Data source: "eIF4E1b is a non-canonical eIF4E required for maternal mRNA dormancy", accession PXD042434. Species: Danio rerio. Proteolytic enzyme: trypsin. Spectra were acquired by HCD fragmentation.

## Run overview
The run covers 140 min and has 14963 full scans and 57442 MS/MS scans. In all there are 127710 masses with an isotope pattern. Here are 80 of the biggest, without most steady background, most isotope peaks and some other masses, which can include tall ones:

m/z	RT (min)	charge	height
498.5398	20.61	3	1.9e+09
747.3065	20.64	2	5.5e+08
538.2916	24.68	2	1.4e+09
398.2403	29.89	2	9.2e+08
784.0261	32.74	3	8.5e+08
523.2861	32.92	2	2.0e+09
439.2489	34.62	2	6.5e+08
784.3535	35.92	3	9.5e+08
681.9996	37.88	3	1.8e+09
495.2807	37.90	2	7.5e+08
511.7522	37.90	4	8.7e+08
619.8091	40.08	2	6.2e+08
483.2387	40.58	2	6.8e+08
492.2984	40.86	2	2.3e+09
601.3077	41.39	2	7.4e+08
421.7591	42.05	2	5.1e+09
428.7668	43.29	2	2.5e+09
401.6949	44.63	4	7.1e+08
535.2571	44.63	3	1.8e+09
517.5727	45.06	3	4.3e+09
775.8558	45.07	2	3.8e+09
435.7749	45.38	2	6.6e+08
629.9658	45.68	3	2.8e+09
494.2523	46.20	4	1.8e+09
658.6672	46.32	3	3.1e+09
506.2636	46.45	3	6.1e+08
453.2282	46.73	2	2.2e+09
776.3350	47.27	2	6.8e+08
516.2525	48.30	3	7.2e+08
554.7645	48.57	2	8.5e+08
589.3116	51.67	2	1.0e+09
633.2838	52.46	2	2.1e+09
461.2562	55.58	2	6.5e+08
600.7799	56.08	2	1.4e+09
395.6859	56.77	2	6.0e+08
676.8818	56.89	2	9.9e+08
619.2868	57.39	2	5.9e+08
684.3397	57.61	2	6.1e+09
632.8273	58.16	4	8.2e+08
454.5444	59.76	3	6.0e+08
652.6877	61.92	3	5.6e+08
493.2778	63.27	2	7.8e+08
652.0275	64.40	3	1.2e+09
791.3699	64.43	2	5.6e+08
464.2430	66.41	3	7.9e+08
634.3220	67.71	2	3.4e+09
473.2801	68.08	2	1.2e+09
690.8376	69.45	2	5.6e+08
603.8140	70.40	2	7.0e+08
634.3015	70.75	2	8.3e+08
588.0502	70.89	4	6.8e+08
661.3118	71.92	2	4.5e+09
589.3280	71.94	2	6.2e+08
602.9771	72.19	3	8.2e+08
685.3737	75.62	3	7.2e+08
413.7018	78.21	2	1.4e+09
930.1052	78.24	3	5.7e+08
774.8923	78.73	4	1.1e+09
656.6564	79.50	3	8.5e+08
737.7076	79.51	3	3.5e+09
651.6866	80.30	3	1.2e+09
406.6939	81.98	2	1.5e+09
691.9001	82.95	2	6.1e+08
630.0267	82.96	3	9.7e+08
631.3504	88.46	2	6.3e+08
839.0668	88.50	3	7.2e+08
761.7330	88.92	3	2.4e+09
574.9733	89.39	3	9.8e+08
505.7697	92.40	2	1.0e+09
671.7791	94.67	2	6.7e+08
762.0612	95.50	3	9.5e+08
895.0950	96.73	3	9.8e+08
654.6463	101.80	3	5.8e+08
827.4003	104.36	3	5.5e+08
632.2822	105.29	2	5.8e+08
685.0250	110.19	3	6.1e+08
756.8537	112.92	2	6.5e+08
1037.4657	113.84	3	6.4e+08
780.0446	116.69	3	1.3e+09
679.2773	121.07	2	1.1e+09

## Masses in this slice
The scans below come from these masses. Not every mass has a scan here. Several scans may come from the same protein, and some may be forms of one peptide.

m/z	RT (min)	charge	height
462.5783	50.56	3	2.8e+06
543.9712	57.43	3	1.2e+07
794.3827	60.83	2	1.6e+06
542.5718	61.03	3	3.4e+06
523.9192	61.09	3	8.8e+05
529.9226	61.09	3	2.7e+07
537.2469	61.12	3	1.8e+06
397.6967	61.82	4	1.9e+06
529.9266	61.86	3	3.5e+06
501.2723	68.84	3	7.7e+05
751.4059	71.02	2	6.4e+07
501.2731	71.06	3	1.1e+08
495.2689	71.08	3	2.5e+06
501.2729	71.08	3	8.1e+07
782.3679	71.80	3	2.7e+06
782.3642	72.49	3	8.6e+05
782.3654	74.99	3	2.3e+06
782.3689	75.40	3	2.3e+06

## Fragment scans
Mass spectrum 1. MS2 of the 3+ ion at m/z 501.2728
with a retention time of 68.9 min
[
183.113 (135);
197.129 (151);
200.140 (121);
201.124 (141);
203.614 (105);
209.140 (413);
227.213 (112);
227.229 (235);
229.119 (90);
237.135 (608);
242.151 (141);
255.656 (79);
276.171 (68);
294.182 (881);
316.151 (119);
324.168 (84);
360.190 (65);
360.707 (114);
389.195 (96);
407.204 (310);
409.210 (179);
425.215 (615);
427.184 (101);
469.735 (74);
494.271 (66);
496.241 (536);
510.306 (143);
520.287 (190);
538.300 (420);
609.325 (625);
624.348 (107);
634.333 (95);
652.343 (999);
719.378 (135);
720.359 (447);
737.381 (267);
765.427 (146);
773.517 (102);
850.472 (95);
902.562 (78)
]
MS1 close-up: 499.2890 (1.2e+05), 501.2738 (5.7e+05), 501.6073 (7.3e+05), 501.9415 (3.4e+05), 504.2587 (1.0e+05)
Shortlist: {"HVSTLNIQLSDFK": "high, 99%"}
Fragment ions: b_6 = 652.343 | y_2 = 294.182 | y_5 = 609.325 | b_4 = 425.215 | b_2 = 237.135 | y_4 = 496.241 | y_6-NH3 = 720.359 | b_5 = 538.300 | a_2 = 209.140 | b_4-H2O = 407.204 | y_6 = 737.381 | b_5-H2O = 520.287 | y_3 = 409.210 | b_7 = 765.427 | a_5 = 510.306 | internal LS = 201.124 | internal IQ = 242.151 | internal LS-H2O = 183.113 | y_6-H2O = 719.378 | internal LSD = 316.151 | a_6 = 624.348 | b_6-H2O = 634.333 | y_7 = 850.472 | b_3 = 324.168 | y_2-H2O = 276.171 | y_6-H2O^2+ = 360.190

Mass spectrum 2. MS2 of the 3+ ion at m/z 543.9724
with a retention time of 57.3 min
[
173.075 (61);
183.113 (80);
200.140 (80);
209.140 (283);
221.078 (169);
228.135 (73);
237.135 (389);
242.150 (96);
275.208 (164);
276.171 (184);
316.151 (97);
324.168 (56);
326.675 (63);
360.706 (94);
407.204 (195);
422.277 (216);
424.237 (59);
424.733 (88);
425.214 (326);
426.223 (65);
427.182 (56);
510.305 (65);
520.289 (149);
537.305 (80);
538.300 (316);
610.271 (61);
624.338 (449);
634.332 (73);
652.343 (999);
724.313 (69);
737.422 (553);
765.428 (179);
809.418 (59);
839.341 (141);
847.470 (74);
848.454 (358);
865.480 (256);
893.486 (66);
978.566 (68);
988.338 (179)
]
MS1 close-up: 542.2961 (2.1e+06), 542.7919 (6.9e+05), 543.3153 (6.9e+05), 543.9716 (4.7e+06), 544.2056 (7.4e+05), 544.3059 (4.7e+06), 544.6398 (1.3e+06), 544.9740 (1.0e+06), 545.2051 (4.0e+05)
Compared with scan 1, this peptide measures about 128.10 Da heavier. Shared peaks include that scan's b_2, b_3, b_4, b_5, b_6 and b_7. Moved by the same mass: that scan's y_2 to 422.277 (y_3 here), y_3 to 537.305 (y_4 here), y_4 to 624.338 (y_5 here), y_5 to 737.422 (y_6 here), y_6 to 865.480 (y_7 here).
Shortlist: {"HVSTLNIQLSDFKK": "high, 99%"}
Fragment ions: b_6 = 652.343 | y_6 = 737.422 | y_5 = 624.338 | b_2 = 237.135 | y_7-NH3 = 848.454 | b_4 = 425.214 | b_5 = 538.300 | a_2 = 209.140 | y_7 = 865.480 | y_3 = 422.277 | b_4-H2O = 407.204 | internal FK = 276.171 | b_7 = 765.428 | y_2 = 275.208 | b_5-H2O = 520.289 | internal LSD = 316.151 | internal IQ = 242.150 | y_7-NH3^2+ = 424.733 | internal LN-CO = 200.140 | y_4 = 537.305 | y_7-H2O = 847.470 | b_6-H2O = 634.332 | internal LN = 228.135 | y_8 = 978.566 | b_8 = 893.486 | a_5 = 510.305 | b_6^2+ = 326.675 | y_7-H2O^2+ = 424.237 | b_3 = 324.168

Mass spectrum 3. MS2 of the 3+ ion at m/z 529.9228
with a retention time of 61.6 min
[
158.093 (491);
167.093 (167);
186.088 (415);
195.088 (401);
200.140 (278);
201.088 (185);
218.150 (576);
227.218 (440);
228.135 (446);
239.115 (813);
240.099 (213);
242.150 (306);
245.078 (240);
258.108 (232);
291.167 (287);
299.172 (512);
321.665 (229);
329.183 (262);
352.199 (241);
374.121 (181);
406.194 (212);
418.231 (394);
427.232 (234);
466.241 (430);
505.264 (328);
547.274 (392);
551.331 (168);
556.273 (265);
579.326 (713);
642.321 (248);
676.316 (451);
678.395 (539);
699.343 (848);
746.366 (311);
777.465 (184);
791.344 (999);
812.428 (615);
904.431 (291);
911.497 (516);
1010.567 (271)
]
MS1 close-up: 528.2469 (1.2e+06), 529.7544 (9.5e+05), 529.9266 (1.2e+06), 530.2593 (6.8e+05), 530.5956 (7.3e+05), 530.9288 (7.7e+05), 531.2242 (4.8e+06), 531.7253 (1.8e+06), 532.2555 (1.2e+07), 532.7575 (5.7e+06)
Shortlist: {"NALQEQLDEEAEAK": "high, 99%"}
Fragment ions: y_7 = 791.344 | y_2 = 218.150 | b_3 = 299.172 | a_2 = 158.093 | y_6 = 676.316 | b_2 = 186.088 | y_4 = 418.231 | y_5 = 547.274 | y_8 = 904.431 | y_2-H2O = 200.140 | b_5 = 556.273 | y_3-H2O = 329.183 | b_4 = 427.232 | internal DEE = 374.121

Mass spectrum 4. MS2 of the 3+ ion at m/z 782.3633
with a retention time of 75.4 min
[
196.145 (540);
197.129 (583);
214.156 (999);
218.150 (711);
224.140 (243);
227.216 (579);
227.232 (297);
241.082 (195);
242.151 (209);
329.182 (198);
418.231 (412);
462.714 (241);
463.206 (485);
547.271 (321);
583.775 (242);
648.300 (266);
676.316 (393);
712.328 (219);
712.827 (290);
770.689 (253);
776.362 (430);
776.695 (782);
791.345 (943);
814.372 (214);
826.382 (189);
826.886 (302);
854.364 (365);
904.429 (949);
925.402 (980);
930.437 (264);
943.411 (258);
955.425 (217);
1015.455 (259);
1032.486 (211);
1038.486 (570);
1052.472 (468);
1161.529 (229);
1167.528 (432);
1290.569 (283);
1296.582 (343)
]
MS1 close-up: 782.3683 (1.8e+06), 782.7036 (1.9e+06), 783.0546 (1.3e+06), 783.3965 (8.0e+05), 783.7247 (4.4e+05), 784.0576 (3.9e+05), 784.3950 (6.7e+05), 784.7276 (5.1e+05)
Compared with scan 3, the neutral mass is about 757.32 Da heavier. Recurring here: scan 3's y_2, y_4, y_5, y_6, y_7 and y_8. Shifted by that mass: that scan's b_2 to 943.411 (b_8 here).
Shortlist: {"QIEDDRN(deam)ALQEQLDEEAEAK": "fairly high, 85%", "QIEDDRNALQ(deam)EQLDEEAEAK": "very low, 15%"}
Too few site-determining ions to place the modification firmly.
Fragment ions (first sequence): a_2 = 214.156 | b_8-H2O = 925.402 | y_8 = 904.429 | y_7 = 791.345 | precursor-NH3^3+ = 776.695 | y_2 = 218.150 | b_9-H2O = 1038.486 | b_8-H2O^2+ = 463.206 | y_18^2+ = 1052.472 | b_10-NH3 = 1167.528 | precursor-H2O^3+ = 776.362 | y_4 = 418.231 | y_6 = 676.316 | b_7-H2O = 854.364 | b_11-NH3 = 1296.582 | y_5 = 547.271 | b_14-H2O^2+ 13C = 826.886 | b_12-H2O^2+ 13C = 712.827 | b_11-H2O^2+ = 648.300 | y_16^2+ = 930.437 | y_9-NH3 = 1015.455 | b_8 = 943.411 | b_2-H2O = 224.140 | b_10-H2O^2+ = 583.775 | y_10 = 1161.529 | b_12-H2O^2+ = 712.328 | b_16-H2O^2+ = 955.425 | y_9 = 1032.486 | b_2 = 242.151 | y_3-H2O = 329.182 | b_14-H2O^2+ = 826.382

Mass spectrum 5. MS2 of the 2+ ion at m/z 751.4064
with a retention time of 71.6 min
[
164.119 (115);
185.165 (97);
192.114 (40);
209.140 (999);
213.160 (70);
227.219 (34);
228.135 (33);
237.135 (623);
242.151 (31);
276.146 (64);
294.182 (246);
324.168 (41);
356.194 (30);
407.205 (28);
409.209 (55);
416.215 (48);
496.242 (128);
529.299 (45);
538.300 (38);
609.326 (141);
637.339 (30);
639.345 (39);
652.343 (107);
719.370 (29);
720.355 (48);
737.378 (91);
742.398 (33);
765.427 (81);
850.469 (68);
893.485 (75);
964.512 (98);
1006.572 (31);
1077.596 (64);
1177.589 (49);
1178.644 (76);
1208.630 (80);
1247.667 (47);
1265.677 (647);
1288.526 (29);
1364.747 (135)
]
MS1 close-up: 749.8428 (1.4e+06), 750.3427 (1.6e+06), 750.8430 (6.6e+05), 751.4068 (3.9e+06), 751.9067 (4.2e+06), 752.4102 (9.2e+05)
The same neutral mass as scan 1, at another charge, but 3 min later. The peaks in common include that scan's b_6, b_7, y_2, y_3, y_4, y_5, y_6 and y_7.
Shortlist: {"HVSTLNIQLSDFK": "high, 99%"}
Fragment ions: a_2 = 209.140 | y_11 = 1265.677 | b_2 = 237.135 | y_2 = 294.182 | y_5 = 609.326 | y_12 = 1364.747 | y_4 = 496.242 | b_6 = 652.343 | y_8 = 964.512 | y_6 = 737.378 | b_7 = 765.427 | b_11 = 1208.630 | y_10 = 1178.644 | b_8 = 893.485 | y_7 = 850.469 | y_9 = 1077.596 | y_3 = 409.209 | internal STLN = 416.215 | y_6-NH3 = 720.355 | y_11-H2O = 1247.667 | b_3 = 324.168 | b_5 = 538.300 | internal LN = 228.135 | precursor-H2O^2+ = 742.398 | b_9 = 1006.572 | internal IQ = 242.151 | internal NIQ = 356.194 | y_6-H2O = 719.370 | b_4-H2O = 407.205

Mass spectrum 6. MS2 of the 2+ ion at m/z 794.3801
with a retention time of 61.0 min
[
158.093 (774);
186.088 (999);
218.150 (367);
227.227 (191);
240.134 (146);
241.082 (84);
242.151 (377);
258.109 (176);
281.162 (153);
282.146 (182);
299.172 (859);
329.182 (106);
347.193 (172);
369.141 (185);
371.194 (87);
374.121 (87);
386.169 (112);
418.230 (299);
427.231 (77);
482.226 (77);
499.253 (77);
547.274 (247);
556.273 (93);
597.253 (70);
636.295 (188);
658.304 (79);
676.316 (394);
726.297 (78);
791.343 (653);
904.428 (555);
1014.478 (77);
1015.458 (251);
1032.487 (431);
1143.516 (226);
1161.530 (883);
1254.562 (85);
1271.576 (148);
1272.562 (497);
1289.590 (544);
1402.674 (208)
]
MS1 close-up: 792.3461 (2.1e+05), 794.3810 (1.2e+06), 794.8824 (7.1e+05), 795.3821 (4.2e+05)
Same neutral mass as scan 3, at another charge. Shared peaks include scan 3's b_4, b_5, y_2, y_4, y_5, y_6, y_7 and y_8.
Shortlist: {"NALQEQLDEEAEAK": "high, 99%"}
Fragment ions: b_2 = 186.088 | y_10 = 1161.530 | b_3 = 299.172 | a_2 = 158.093 | y_7 = 791.343 | y_8 = 904.428 | y_11 = 1289.590 | y_11-NH3 = 1272.562 | y_9 = 1032.487 | y_6 = 676.316 | internal LQ = 242.151 | y_2 = 218.150 | y_4 = 418.230 | y_9-NH3 = 1015.458 | y_5 = 547.274 | y_10-H2O = 1143.516 | y_12 = 1402.674 | y_11-H2O^2+ = 636.295 | b_3-NH3 = 282.146 | internal QE = 258.109 | y_3 = 347.193 | b_3-H2O = 281.162 | y_11-H2O = 1271.576 | internal QEQ = 386.169 | y_3-H2O = 329.182 | b_5 = 556.273 | internal LQE = 371.194 | internal DEE = 374.121 | y_6-H2O = 658.304 | internal LQEQ = 499.253 | y_9-H2O = 1014.478 | b_4 = 427.231

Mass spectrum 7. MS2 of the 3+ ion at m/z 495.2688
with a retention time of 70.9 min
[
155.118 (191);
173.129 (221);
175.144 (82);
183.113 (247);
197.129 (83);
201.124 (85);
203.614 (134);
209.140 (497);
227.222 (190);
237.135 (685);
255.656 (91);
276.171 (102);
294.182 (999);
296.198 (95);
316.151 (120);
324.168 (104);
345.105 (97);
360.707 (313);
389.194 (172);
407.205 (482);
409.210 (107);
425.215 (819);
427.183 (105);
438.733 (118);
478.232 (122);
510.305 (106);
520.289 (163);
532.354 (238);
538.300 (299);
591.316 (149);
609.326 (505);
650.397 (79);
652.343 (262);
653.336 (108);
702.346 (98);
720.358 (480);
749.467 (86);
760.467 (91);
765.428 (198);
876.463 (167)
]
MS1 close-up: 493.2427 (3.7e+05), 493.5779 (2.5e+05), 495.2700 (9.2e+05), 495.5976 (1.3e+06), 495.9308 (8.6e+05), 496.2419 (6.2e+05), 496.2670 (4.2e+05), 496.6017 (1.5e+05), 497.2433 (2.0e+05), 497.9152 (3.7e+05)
Relative to scan 1, this peptide measures about 18.01 Da lighter. Recurring here: scan 1's b_2, b_3, b_4, b_5, b_6, b_7, y_2 and y_3. Shifted by that mass: scan 1's y_4 to 478.232, y_5 to 591.316.
Shortlist: {"HVSTLNIQLS(-h2o)DFK": "fairly high, 85%"}
Fragment ions: y_2 = 294.182 | b_4 = 425.215 | b_2 = 237.135 | a_2 = 209.140 | b_4-H2O = 407.205 | b_5 = 538.300 | b_6 = 652.343 | internal LS(-h2o) = 183.113 | b_7 = 765.428 | internal LS(-h2o)-CO = 155.118 | b_8-NH3 = 876.463 | b_5-H2O = 520.289 | y_5 = 591.316 | y_4 = 478.232 | b_8-NH3^2+ = 438.733 | y_3 = 409.210 | a_5 = 510.305 | b_3 = 324.168 | y_2-H2O = 276.171 | y_6-NH3 = 702.346

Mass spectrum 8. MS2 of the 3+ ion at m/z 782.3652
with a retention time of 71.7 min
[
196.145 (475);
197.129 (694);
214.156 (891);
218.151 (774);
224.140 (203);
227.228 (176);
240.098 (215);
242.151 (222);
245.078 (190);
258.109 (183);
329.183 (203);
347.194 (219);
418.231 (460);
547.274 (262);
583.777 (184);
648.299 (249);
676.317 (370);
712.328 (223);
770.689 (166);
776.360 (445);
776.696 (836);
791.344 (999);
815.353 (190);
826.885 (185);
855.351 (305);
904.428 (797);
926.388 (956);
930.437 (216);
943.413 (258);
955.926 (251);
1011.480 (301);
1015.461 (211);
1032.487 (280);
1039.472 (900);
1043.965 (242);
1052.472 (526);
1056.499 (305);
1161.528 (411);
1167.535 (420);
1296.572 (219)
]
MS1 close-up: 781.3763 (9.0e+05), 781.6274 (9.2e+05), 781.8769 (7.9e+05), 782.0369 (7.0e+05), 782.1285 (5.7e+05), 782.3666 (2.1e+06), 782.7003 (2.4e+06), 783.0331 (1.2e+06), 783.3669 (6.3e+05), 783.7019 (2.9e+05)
The same precursor as scan 4, but 4 min earlier. Recurring here: scan 4's y_5, y_6, y_7, y_8, y_9, y_10, y_16^2+ and y_18^2+.
Shortlist: {"QIEDDRN(deam)ALQEQLDEEAEAK": "fairly high, 95%"}
Fragment ions: y_7 = 791.344 | b_8-NH3 = 926.388 | b_9-NH3 = 1039.472 | a_2 = 214.156 | precursor-NH3^3+ = 776.696 | y_8 = 904.428 | y_2 = 218.151 | y_18^2+ = 1052.472 | y_4 = 418.231 | precursor-H2O^3+ = 776.360 | b_10-NH3 = 1167.535 | y_10 = 1161.528 | y_6 = 676.317 | b_9 = 1056.499 | b_7-NH3 = 855.351 | y_9 = 1032.487 | y_5 = 547.274 | b_8 = 943.413 | b_16-NH3^2+ = 955.926 | b_11-H2O^2+ = 648.299 | y_18-NH3^2+ = 1043.965 | b_12-H2O^2+ = 712.328 | b_2 = 242.151 | y_3 = 347.194 | b_11-NH3 = 1296.572 | y_16^2+ = 930.437 | internal QE-H2O = 240.098 | y_9-NH3 = 1015.461 | b_2-H2O = 224.140 | y_3-H2O = 329.183 | internal ED = 245.078 | b_10-H2O^2+ = 583.777 | internal QE = 258.109

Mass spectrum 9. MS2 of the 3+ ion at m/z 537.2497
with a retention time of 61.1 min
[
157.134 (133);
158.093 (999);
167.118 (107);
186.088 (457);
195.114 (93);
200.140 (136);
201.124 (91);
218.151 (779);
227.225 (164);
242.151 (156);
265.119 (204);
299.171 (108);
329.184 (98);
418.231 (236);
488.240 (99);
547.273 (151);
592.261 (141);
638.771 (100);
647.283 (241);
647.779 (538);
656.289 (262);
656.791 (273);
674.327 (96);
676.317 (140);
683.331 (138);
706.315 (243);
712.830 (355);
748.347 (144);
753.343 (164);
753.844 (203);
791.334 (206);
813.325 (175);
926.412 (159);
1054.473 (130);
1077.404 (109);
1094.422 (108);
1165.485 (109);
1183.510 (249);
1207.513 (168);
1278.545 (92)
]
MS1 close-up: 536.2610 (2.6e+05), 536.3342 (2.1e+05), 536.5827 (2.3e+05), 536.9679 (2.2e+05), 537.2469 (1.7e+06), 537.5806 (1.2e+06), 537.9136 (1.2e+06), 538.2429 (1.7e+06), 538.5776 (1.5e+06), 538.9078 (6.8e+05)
Against scan 3, the neutral mass is about 21.98 Da heavier. Recurring here: scan 3's b_2, b_3, y_2, y_4, y_5 and y_6. Shifted by that mass: that scan's y_7 to 813.325, y_8 to 926.412.
Shortlist: {"NALQEQLDEEAEAK and a sodium ion in place of a proton (+21.982 Da), position not fixed by the fragments": "fairly high, 90%"}
Fragment ions: a_2 = 158.093 | y_2 = 218.151 | y_11-NH3^2+ = 647.779 | b_2 = 186.088 | y_12^2+ = 712.830 | y_11^2+ 13C = 656.791 | y_11^2+ = 656.289 | y_10 = 1183.510 | y_11-H2O^2+ = 647.283 | y_4 = 418.231 | y_7 = 813.325 | y_8 = 926.412 | internal LQ = 242.151 | y_5 = 547.273 | y_13^2+ = 748.347 | y_10^2+ = 592.261 | y_6 = 676.317 | y_2-H2O = 200.140 | y_9 = 1054.473 | b_3 = 299.171 | y_3-H2O = 329.184 | y_2-NH3 = 201.124

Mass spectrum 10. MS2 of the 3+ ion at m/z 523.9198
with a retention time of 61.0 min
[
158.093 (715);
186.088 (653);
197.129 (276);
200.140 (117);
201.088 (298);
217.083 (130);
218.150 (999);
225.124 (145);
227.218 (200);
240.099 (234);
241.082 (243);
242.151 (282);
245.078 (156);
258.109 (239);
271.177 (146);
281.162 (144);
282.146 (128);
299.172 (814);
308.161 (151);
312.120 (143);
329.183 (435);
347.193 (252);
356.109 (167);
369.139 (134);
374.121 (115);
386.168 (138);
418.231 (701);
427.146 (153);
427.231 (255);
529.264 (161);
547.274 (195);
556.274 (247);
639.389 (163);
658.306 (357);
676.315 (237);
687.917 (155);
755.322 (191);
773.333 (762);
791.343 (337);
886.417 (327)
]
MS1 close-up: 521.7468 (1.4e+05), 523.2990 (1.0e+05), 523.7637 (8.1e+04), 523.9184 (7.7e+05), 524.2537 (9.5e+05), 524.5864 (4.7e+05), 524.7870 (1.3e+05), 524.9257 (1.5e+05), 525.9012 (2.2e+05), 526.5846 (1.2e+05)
Shortlist: no confident match

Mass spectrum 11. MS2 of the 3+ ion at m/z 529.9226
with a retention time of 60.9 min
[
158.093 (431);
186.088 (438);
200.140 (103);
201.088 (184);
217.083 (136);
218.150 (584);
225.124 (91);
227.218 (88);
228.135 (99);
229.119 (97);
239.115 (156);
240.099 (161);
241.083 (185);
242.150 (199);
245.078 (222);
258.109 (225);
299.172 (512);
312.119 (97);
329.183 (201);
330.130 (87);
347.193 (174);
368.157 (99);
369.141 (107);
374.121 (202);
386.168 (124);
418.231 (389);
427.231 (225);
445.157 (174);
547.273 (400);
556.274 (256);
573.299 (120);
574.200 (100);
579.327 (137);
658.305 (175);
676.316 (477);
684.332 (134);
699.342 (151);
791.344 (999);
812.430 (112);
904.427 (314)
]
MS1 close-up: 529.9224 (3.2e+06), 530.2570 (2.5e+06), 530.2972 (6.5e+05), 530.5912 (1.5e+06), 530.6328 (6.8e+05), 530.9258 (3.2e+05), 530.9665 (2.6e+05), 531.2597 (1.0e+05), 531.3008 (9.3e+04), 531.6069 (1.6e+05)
The same neutral mass as scan 6, at another charge and at about the same time. Shared peaks include scan 6's b_5, y_2, y_3, y_4, y_5, y_6, y_7 and y_8.
Shortlist: {"NALQEQLDEEAEAK": "high, 99%"}
Fragment ions: y_7 = 791.344 | y_2 = 218.150 | b_3 = 299.172 | y_6 = 676.316 | b_2 = 186.088 | a_2 = 158.093 | y_5 = 547.273 | y_4 = 418.231 | y_8 = 904.427 | b_5 = 556.274 | b_4 = 427.231 | internal QE = 258.109 | internal DE = 245.078 | internal DEE = 374.121 | y_3-H2O = 329.183 | internal LQ = 242.150 | internal EA = 201.088 | y_6-H2O = 658.305 | internal DEEA = 445.157 | y_3 = 347.193 | internal QE-H2O = 240.099 | internal DE-CO = 217.083 | b_6 = 684.332 | internal QEQ = 386.168 | y_2-H2O = 200.140 | internal QEQ-H2O = 368.157 | internal LD = 229.119 | internal EEA-H2O = 312.119 | internal EEA = 330.130

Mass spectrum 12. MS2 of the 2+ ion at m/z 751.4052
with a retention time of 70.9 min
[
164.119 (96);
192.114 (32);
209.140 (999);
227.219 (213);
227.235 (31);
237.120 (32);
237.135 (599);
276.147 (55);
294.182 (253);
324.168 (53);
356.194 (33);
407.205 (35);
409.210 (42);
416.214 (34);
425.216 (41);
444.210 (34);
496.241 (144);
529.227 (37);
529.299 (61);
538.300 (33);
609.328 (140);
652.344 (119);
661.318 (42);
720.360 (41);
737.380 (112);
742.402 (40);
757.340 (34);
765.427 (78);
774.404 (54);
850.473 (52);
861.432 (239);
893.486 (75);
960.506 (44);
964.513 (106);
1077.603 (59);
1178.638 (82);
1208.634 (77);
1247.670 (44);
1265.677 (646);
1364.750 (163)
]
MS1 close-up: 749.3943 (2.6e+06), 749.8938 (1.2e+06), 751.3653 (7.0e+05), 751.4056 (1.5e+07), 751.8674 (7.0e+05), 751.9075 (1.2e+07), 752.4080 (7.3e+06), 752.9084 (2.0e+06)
Same neutral mass as scan 1, in a different charge state, but 2 min later. The peaks in common include that scan's b_6, b_7, y_2, y_3, y_4, y_5, y_6 and y_7.
Shortlist: {"HVSTLNIQLSDFK": "high, 99%"}
Fragment ions: a_2 = 209.140 | y_11 = 1265.677 | b_2 = 237.135 | y_2 = 294.182 | y_12 = 1364.750 | y_4 = 496.241 | y_5 = 609.328 | b_6 = 652.344 | y_6 = 737.380 | y_8 = 964.513 | y_10 = 1178.638 | b_7 = 765.427 | b_11 = 1208.634 | b_8 = 893.486 | y_9 = 1077.603 | b_3 = 324.168 | y_7 = 850.473 | y_11-H2O = 1247.670 | y_3 = 409.210 | b_4 = 425.216 | y_6-NH3 = 720.360 | precursor-H2O^2+ = 742.402 | b_4-H2O = 407.205 | internal STLN = 416.214 | internal QLSD = 444.210 | b_5 = 538.300 | internal NIQ = 356.194

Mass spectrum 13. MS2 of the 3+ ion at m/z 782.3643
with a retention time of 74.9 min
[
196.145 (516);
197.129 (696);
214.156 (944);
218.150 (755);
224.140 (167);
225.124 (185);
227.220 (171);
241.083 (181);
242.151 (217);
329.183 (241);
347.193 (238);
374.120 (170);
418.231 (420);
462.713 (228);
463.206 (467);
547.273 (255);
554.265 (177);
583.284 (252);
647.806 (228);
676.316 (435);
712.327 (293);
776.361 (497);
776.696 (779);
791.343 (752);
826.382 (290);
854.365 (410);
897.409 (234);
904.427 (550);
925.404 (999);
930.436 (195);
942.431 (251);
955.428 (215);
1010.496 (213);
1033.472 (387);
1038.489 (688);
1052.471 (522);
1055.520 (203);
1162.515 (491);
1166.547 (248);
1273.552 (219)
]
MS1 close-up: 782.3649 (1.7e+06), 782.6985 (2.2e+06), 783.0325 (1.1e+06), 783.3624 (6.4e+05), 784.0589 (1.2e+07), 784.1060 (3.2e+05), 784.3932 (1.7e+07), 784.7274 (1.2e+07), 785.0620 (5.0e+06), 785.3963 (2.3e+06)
The same precursor as scan 8, but 3 min later. A modification may sit on another residue here, which would move the fragments between the two sites. The peaks in common include that scan's y_3, y_4, y_5, y_6, y_7, y_8, y_16^2+ and y_18^2+.
Shortlist: {"QIEDDRNALQEQ(deam)LDEEAEAK": "high, 99%"}
Fragment ions: b_8-NH3 = 925.404 | a_2 = 214.156 | precursor-NH3^3+ = 776.696 | y_2 = 218.150 | y_7 = 791.343 | b_9-NH3 = 1038.489 | y_8 = 904.427 | y_18^2+ = 1052.471 | precursor-H2O^3+ = 776.361 | y_10 = 1162.515 | b_8-NH3^2+ = 463.206 | y_6 = 676.316 | y_4 = 418.231 | b_7-NH3 = 854.365 | y_9 = 1033.472 | b_12-H2O^2+ = 712.327 | b_14-H2O^2+ = 826.382 | y_5 = 547.273 | b_10-H2O^2+ = 583.284 | b_8 = 942.431 | b_10-NH3 = 1166.547 | y_3-H2O = 329.183 | y_3 = 347.193 | b_8-H2O^2+ = 462.713 | b_11-H2O^2+ = 647.806 | y_11-NH3 = 1273.552 | b_2 = 242.151 | b_16-H2O^2+ = 955.428 | b_9 = 1055.520 | y_16^2+ = 930.436 | b_2-NH3 = 225.124 | internal DEE = 374.120 | b_2-H2O = 224.140

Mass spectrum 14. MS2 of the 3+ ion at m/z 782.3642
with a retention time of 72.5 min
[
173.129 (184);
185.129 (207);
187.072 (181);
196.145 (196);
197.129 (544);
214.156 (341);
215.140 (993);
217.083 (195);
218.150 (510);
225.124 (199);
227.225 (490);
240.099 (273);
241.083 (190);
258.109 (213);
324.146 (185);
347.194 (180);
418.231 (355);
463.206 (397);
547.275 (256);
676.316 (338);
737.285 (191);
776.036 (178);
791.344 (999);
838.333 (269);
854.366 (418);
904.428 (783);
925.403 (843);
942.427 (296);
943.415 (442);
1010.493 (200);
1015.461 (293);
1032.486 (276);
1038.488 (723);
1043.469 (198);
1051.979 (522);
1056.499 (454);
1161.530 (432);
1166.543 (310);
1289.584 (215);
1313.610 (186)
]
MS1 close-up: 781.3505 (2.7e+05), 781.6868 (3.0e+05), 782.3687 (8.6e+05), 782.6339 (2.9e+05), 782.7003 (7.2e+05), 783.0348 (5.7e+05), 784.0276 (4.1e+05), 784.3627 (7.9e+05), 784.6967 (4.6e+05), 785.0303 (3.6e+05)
The same precursor as scan 13, but 2 min earlier. A modification may sit on another residue here, which would move the fragments between the two sites. The peaks in common include scan 13's y_2, y_3, y_4, y_5, y_6, y_7 and y_8.
Shortlist: {"Q(deam)IEDDRNALQEQLDEEAEAK": "fairly high, 95%"}
Fragment ions: y_7 = 791.344 | a_2 = 215.140 | b_8-H2O = 925.403 | y_8 = 904.428 | b_9-H2O = 1038.488 | y_18^2+ = 1051.979 | y_2 = 218.150 | b_9 = 1056.499 | b_8 = 943.415 | y_10 = 1161.530 | b_7-H2O = 854.366 | b_8-H2O^2+ = 463.206 | y_4 = 418.231 | y_6 = 676.316 | b_10-H2O = 1166.543 | y_9-NH3 = 1015.461 | y_9 = 1032.486 | internal QE-H2O = 240.099 | y_5 = 547.275 | y_11 = 1289.584 | internal QE = 258.109 | internal AL = 185.129 | b_2-H2O = 225.124 | y_18-NH3^2+ = 1043.469 | b_11 = 1313.610 | y_3 = 347.194

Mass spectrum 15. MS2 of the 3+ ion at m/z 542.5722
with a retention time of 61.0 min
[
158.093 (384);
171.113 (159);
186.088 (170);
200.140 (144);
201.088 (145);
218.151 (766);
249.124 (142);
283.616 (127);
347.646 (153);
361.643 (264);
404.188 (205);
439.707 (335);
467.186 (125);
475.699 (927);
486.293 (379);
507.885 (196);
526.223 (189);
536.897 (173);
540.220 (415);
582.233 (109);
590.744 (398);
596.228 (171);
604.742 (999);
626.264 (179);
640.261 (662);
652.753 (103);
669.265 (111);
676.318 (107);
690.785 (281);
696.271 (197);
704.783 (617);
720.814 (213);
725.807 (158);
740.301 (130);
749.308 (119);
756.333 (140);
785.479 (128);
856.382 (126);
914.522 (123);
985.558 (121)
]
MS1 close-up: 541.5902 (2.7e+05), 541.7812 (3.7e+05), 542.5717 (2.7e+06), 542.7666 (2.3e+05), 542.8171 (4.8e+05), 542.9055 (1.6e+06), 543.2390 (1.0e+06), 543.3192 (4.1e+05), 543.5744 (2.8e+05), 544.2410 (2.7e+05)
Shortlist: {"NALQEQLDEEAEAK plus a calcium ion in place of two protons (+37.947 Da), site not determined": "low, 40%"}
Fragment ions: y_2 = 218.151 | a_2 = 158.093 | y_12^2+ = 720.814 | precursor-NH3^3+ = 536.897 | b_2 = 186.088 | y_2-H2O = 200.140 | y_13^2+ = 756.333 | y_6 = 676.318

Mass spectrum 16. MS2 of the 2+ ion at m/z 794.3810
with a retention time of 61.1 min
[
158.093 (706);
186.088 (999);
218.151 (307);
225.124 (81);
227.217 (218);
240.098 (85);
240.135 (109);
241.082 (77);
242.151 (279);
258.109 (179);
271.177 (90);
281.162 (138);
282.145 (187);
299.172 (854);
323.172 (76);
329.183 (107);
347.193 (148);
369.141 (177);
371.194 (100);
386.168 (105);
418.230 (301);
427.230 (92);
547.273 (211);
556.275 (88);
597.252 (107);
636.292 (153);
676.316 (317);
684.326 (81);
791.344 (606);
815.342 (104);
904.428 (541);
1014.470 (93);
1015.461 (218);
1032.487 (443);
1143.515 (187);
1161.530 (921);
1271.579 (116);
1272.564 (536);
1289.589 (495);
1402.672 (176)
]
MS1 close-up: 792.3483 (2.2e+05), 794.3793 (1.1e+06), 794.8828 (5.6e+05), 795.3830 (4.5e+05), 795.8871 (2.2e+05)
The same neutral mass as scan 3, at another charge. The peaks in common include that scan's b_4, b_5, y_2, y_4, y_5, y_6, y_7 and y_8.
Shortlist: {"NALQEQLDEEAEAK": "high, 99%"}
Fragment ions: b_2 = 186.088 | y_10 = 1161.530 | b_3 = 299.172 | a_2 = 158.093 | y_7 = 791.344 | y_8 = 904.428 | y_11-NH3 = 1272.564 | y_11 = 1289.589 | y_9 = 1032.487 | y_6 = 676.316 | y_2 = 218.151 | y_4 = 418.230 | internal LQ = 242.151 | y_9-NH3 = 1015.461 | y_5 = 547.273 | b_3-NH3 = 282.145 | y_10-H2O = 1143.515 | internal QE = 258.109 | y_12 = 1402.672 | y_11-H2O^2+ = 636.292 | y_3 = 347.193 | b_3-H2O = 281.162 | y_11-H2O = 1271.579 | y_3-H2O = 329.183 | internal QEQ = 386.168 | internal LQE = 371.194 | y_9-H2O = 1014.470 | b_4 = 427.230 | a_3 = 271.177 | b_5 = 556.275 | internal QE-H2O = 240.098 | b_6 = 684.326

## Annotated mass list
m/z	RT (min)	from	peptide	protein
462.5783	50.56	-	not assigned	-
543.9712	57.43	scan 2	HVSTLNIQLSDFKK	myh11a
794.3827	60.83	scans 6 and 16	NALQEQLDEEAEAK	myh11a
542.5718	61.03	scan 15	NALQEQLDEEAEAK with a calcium ion in place of two protons (+37.947 Da) (unlocalised) (only a guess)	myh11a, if the peptide is right
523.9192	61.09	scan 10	not assigned	-
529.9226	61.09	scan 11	NALQEQLDEEAEAK	myh11a
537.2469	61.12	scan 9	NALQEQLDEEAEAK and a sodium ion in place of a proton (+21.982 Da), position not fixed by the fragments	myh11a
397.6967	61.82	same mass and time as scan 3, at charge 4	NALQEQLDEEAEAK	myh11a
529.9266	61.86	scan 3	NALQEQLDEEAEAK	myh11a
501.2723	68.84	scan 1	HVSTLNIQLSDFK	myh11a
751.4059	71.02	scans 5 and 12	HVSTLNIQLSDFK	myh11a
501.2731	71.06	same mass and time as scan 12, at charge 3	HVSTLNIQLSDFK	myh11a
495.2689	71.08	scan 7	HVSTLNIQLS(-h2o)DFK	myh11a
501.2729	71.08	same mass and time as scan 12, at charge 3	HVSTLNIQLSDFK	myh11a
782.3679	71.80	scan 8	QIEDDRN(deam)ALQEQLDEEAEAK	myh11a
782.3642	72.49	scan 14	Q(deam)IEDDRNALQEQLDEEAEAK	myh11a
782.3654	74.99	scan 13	QIEDDRNALQEQ(deam)LDEEAEAK	myh11a
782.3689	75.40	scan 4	QIEDDRN(deam)ALQEQLDEEAEAK (site uncertain)	myh11a

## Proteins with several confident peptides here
- Scans 1, 2, 3, 4, 5, 6, 7, 8, 9, 11, 12, 13, 14 and 16: 4 peptides of Myosin-11a isoform X1 (myh11a, A0A8M9QFE6). These scans cover residues 1347-1366 and 1372-1385 of its 1983 residues. Scan 15 may belong here too.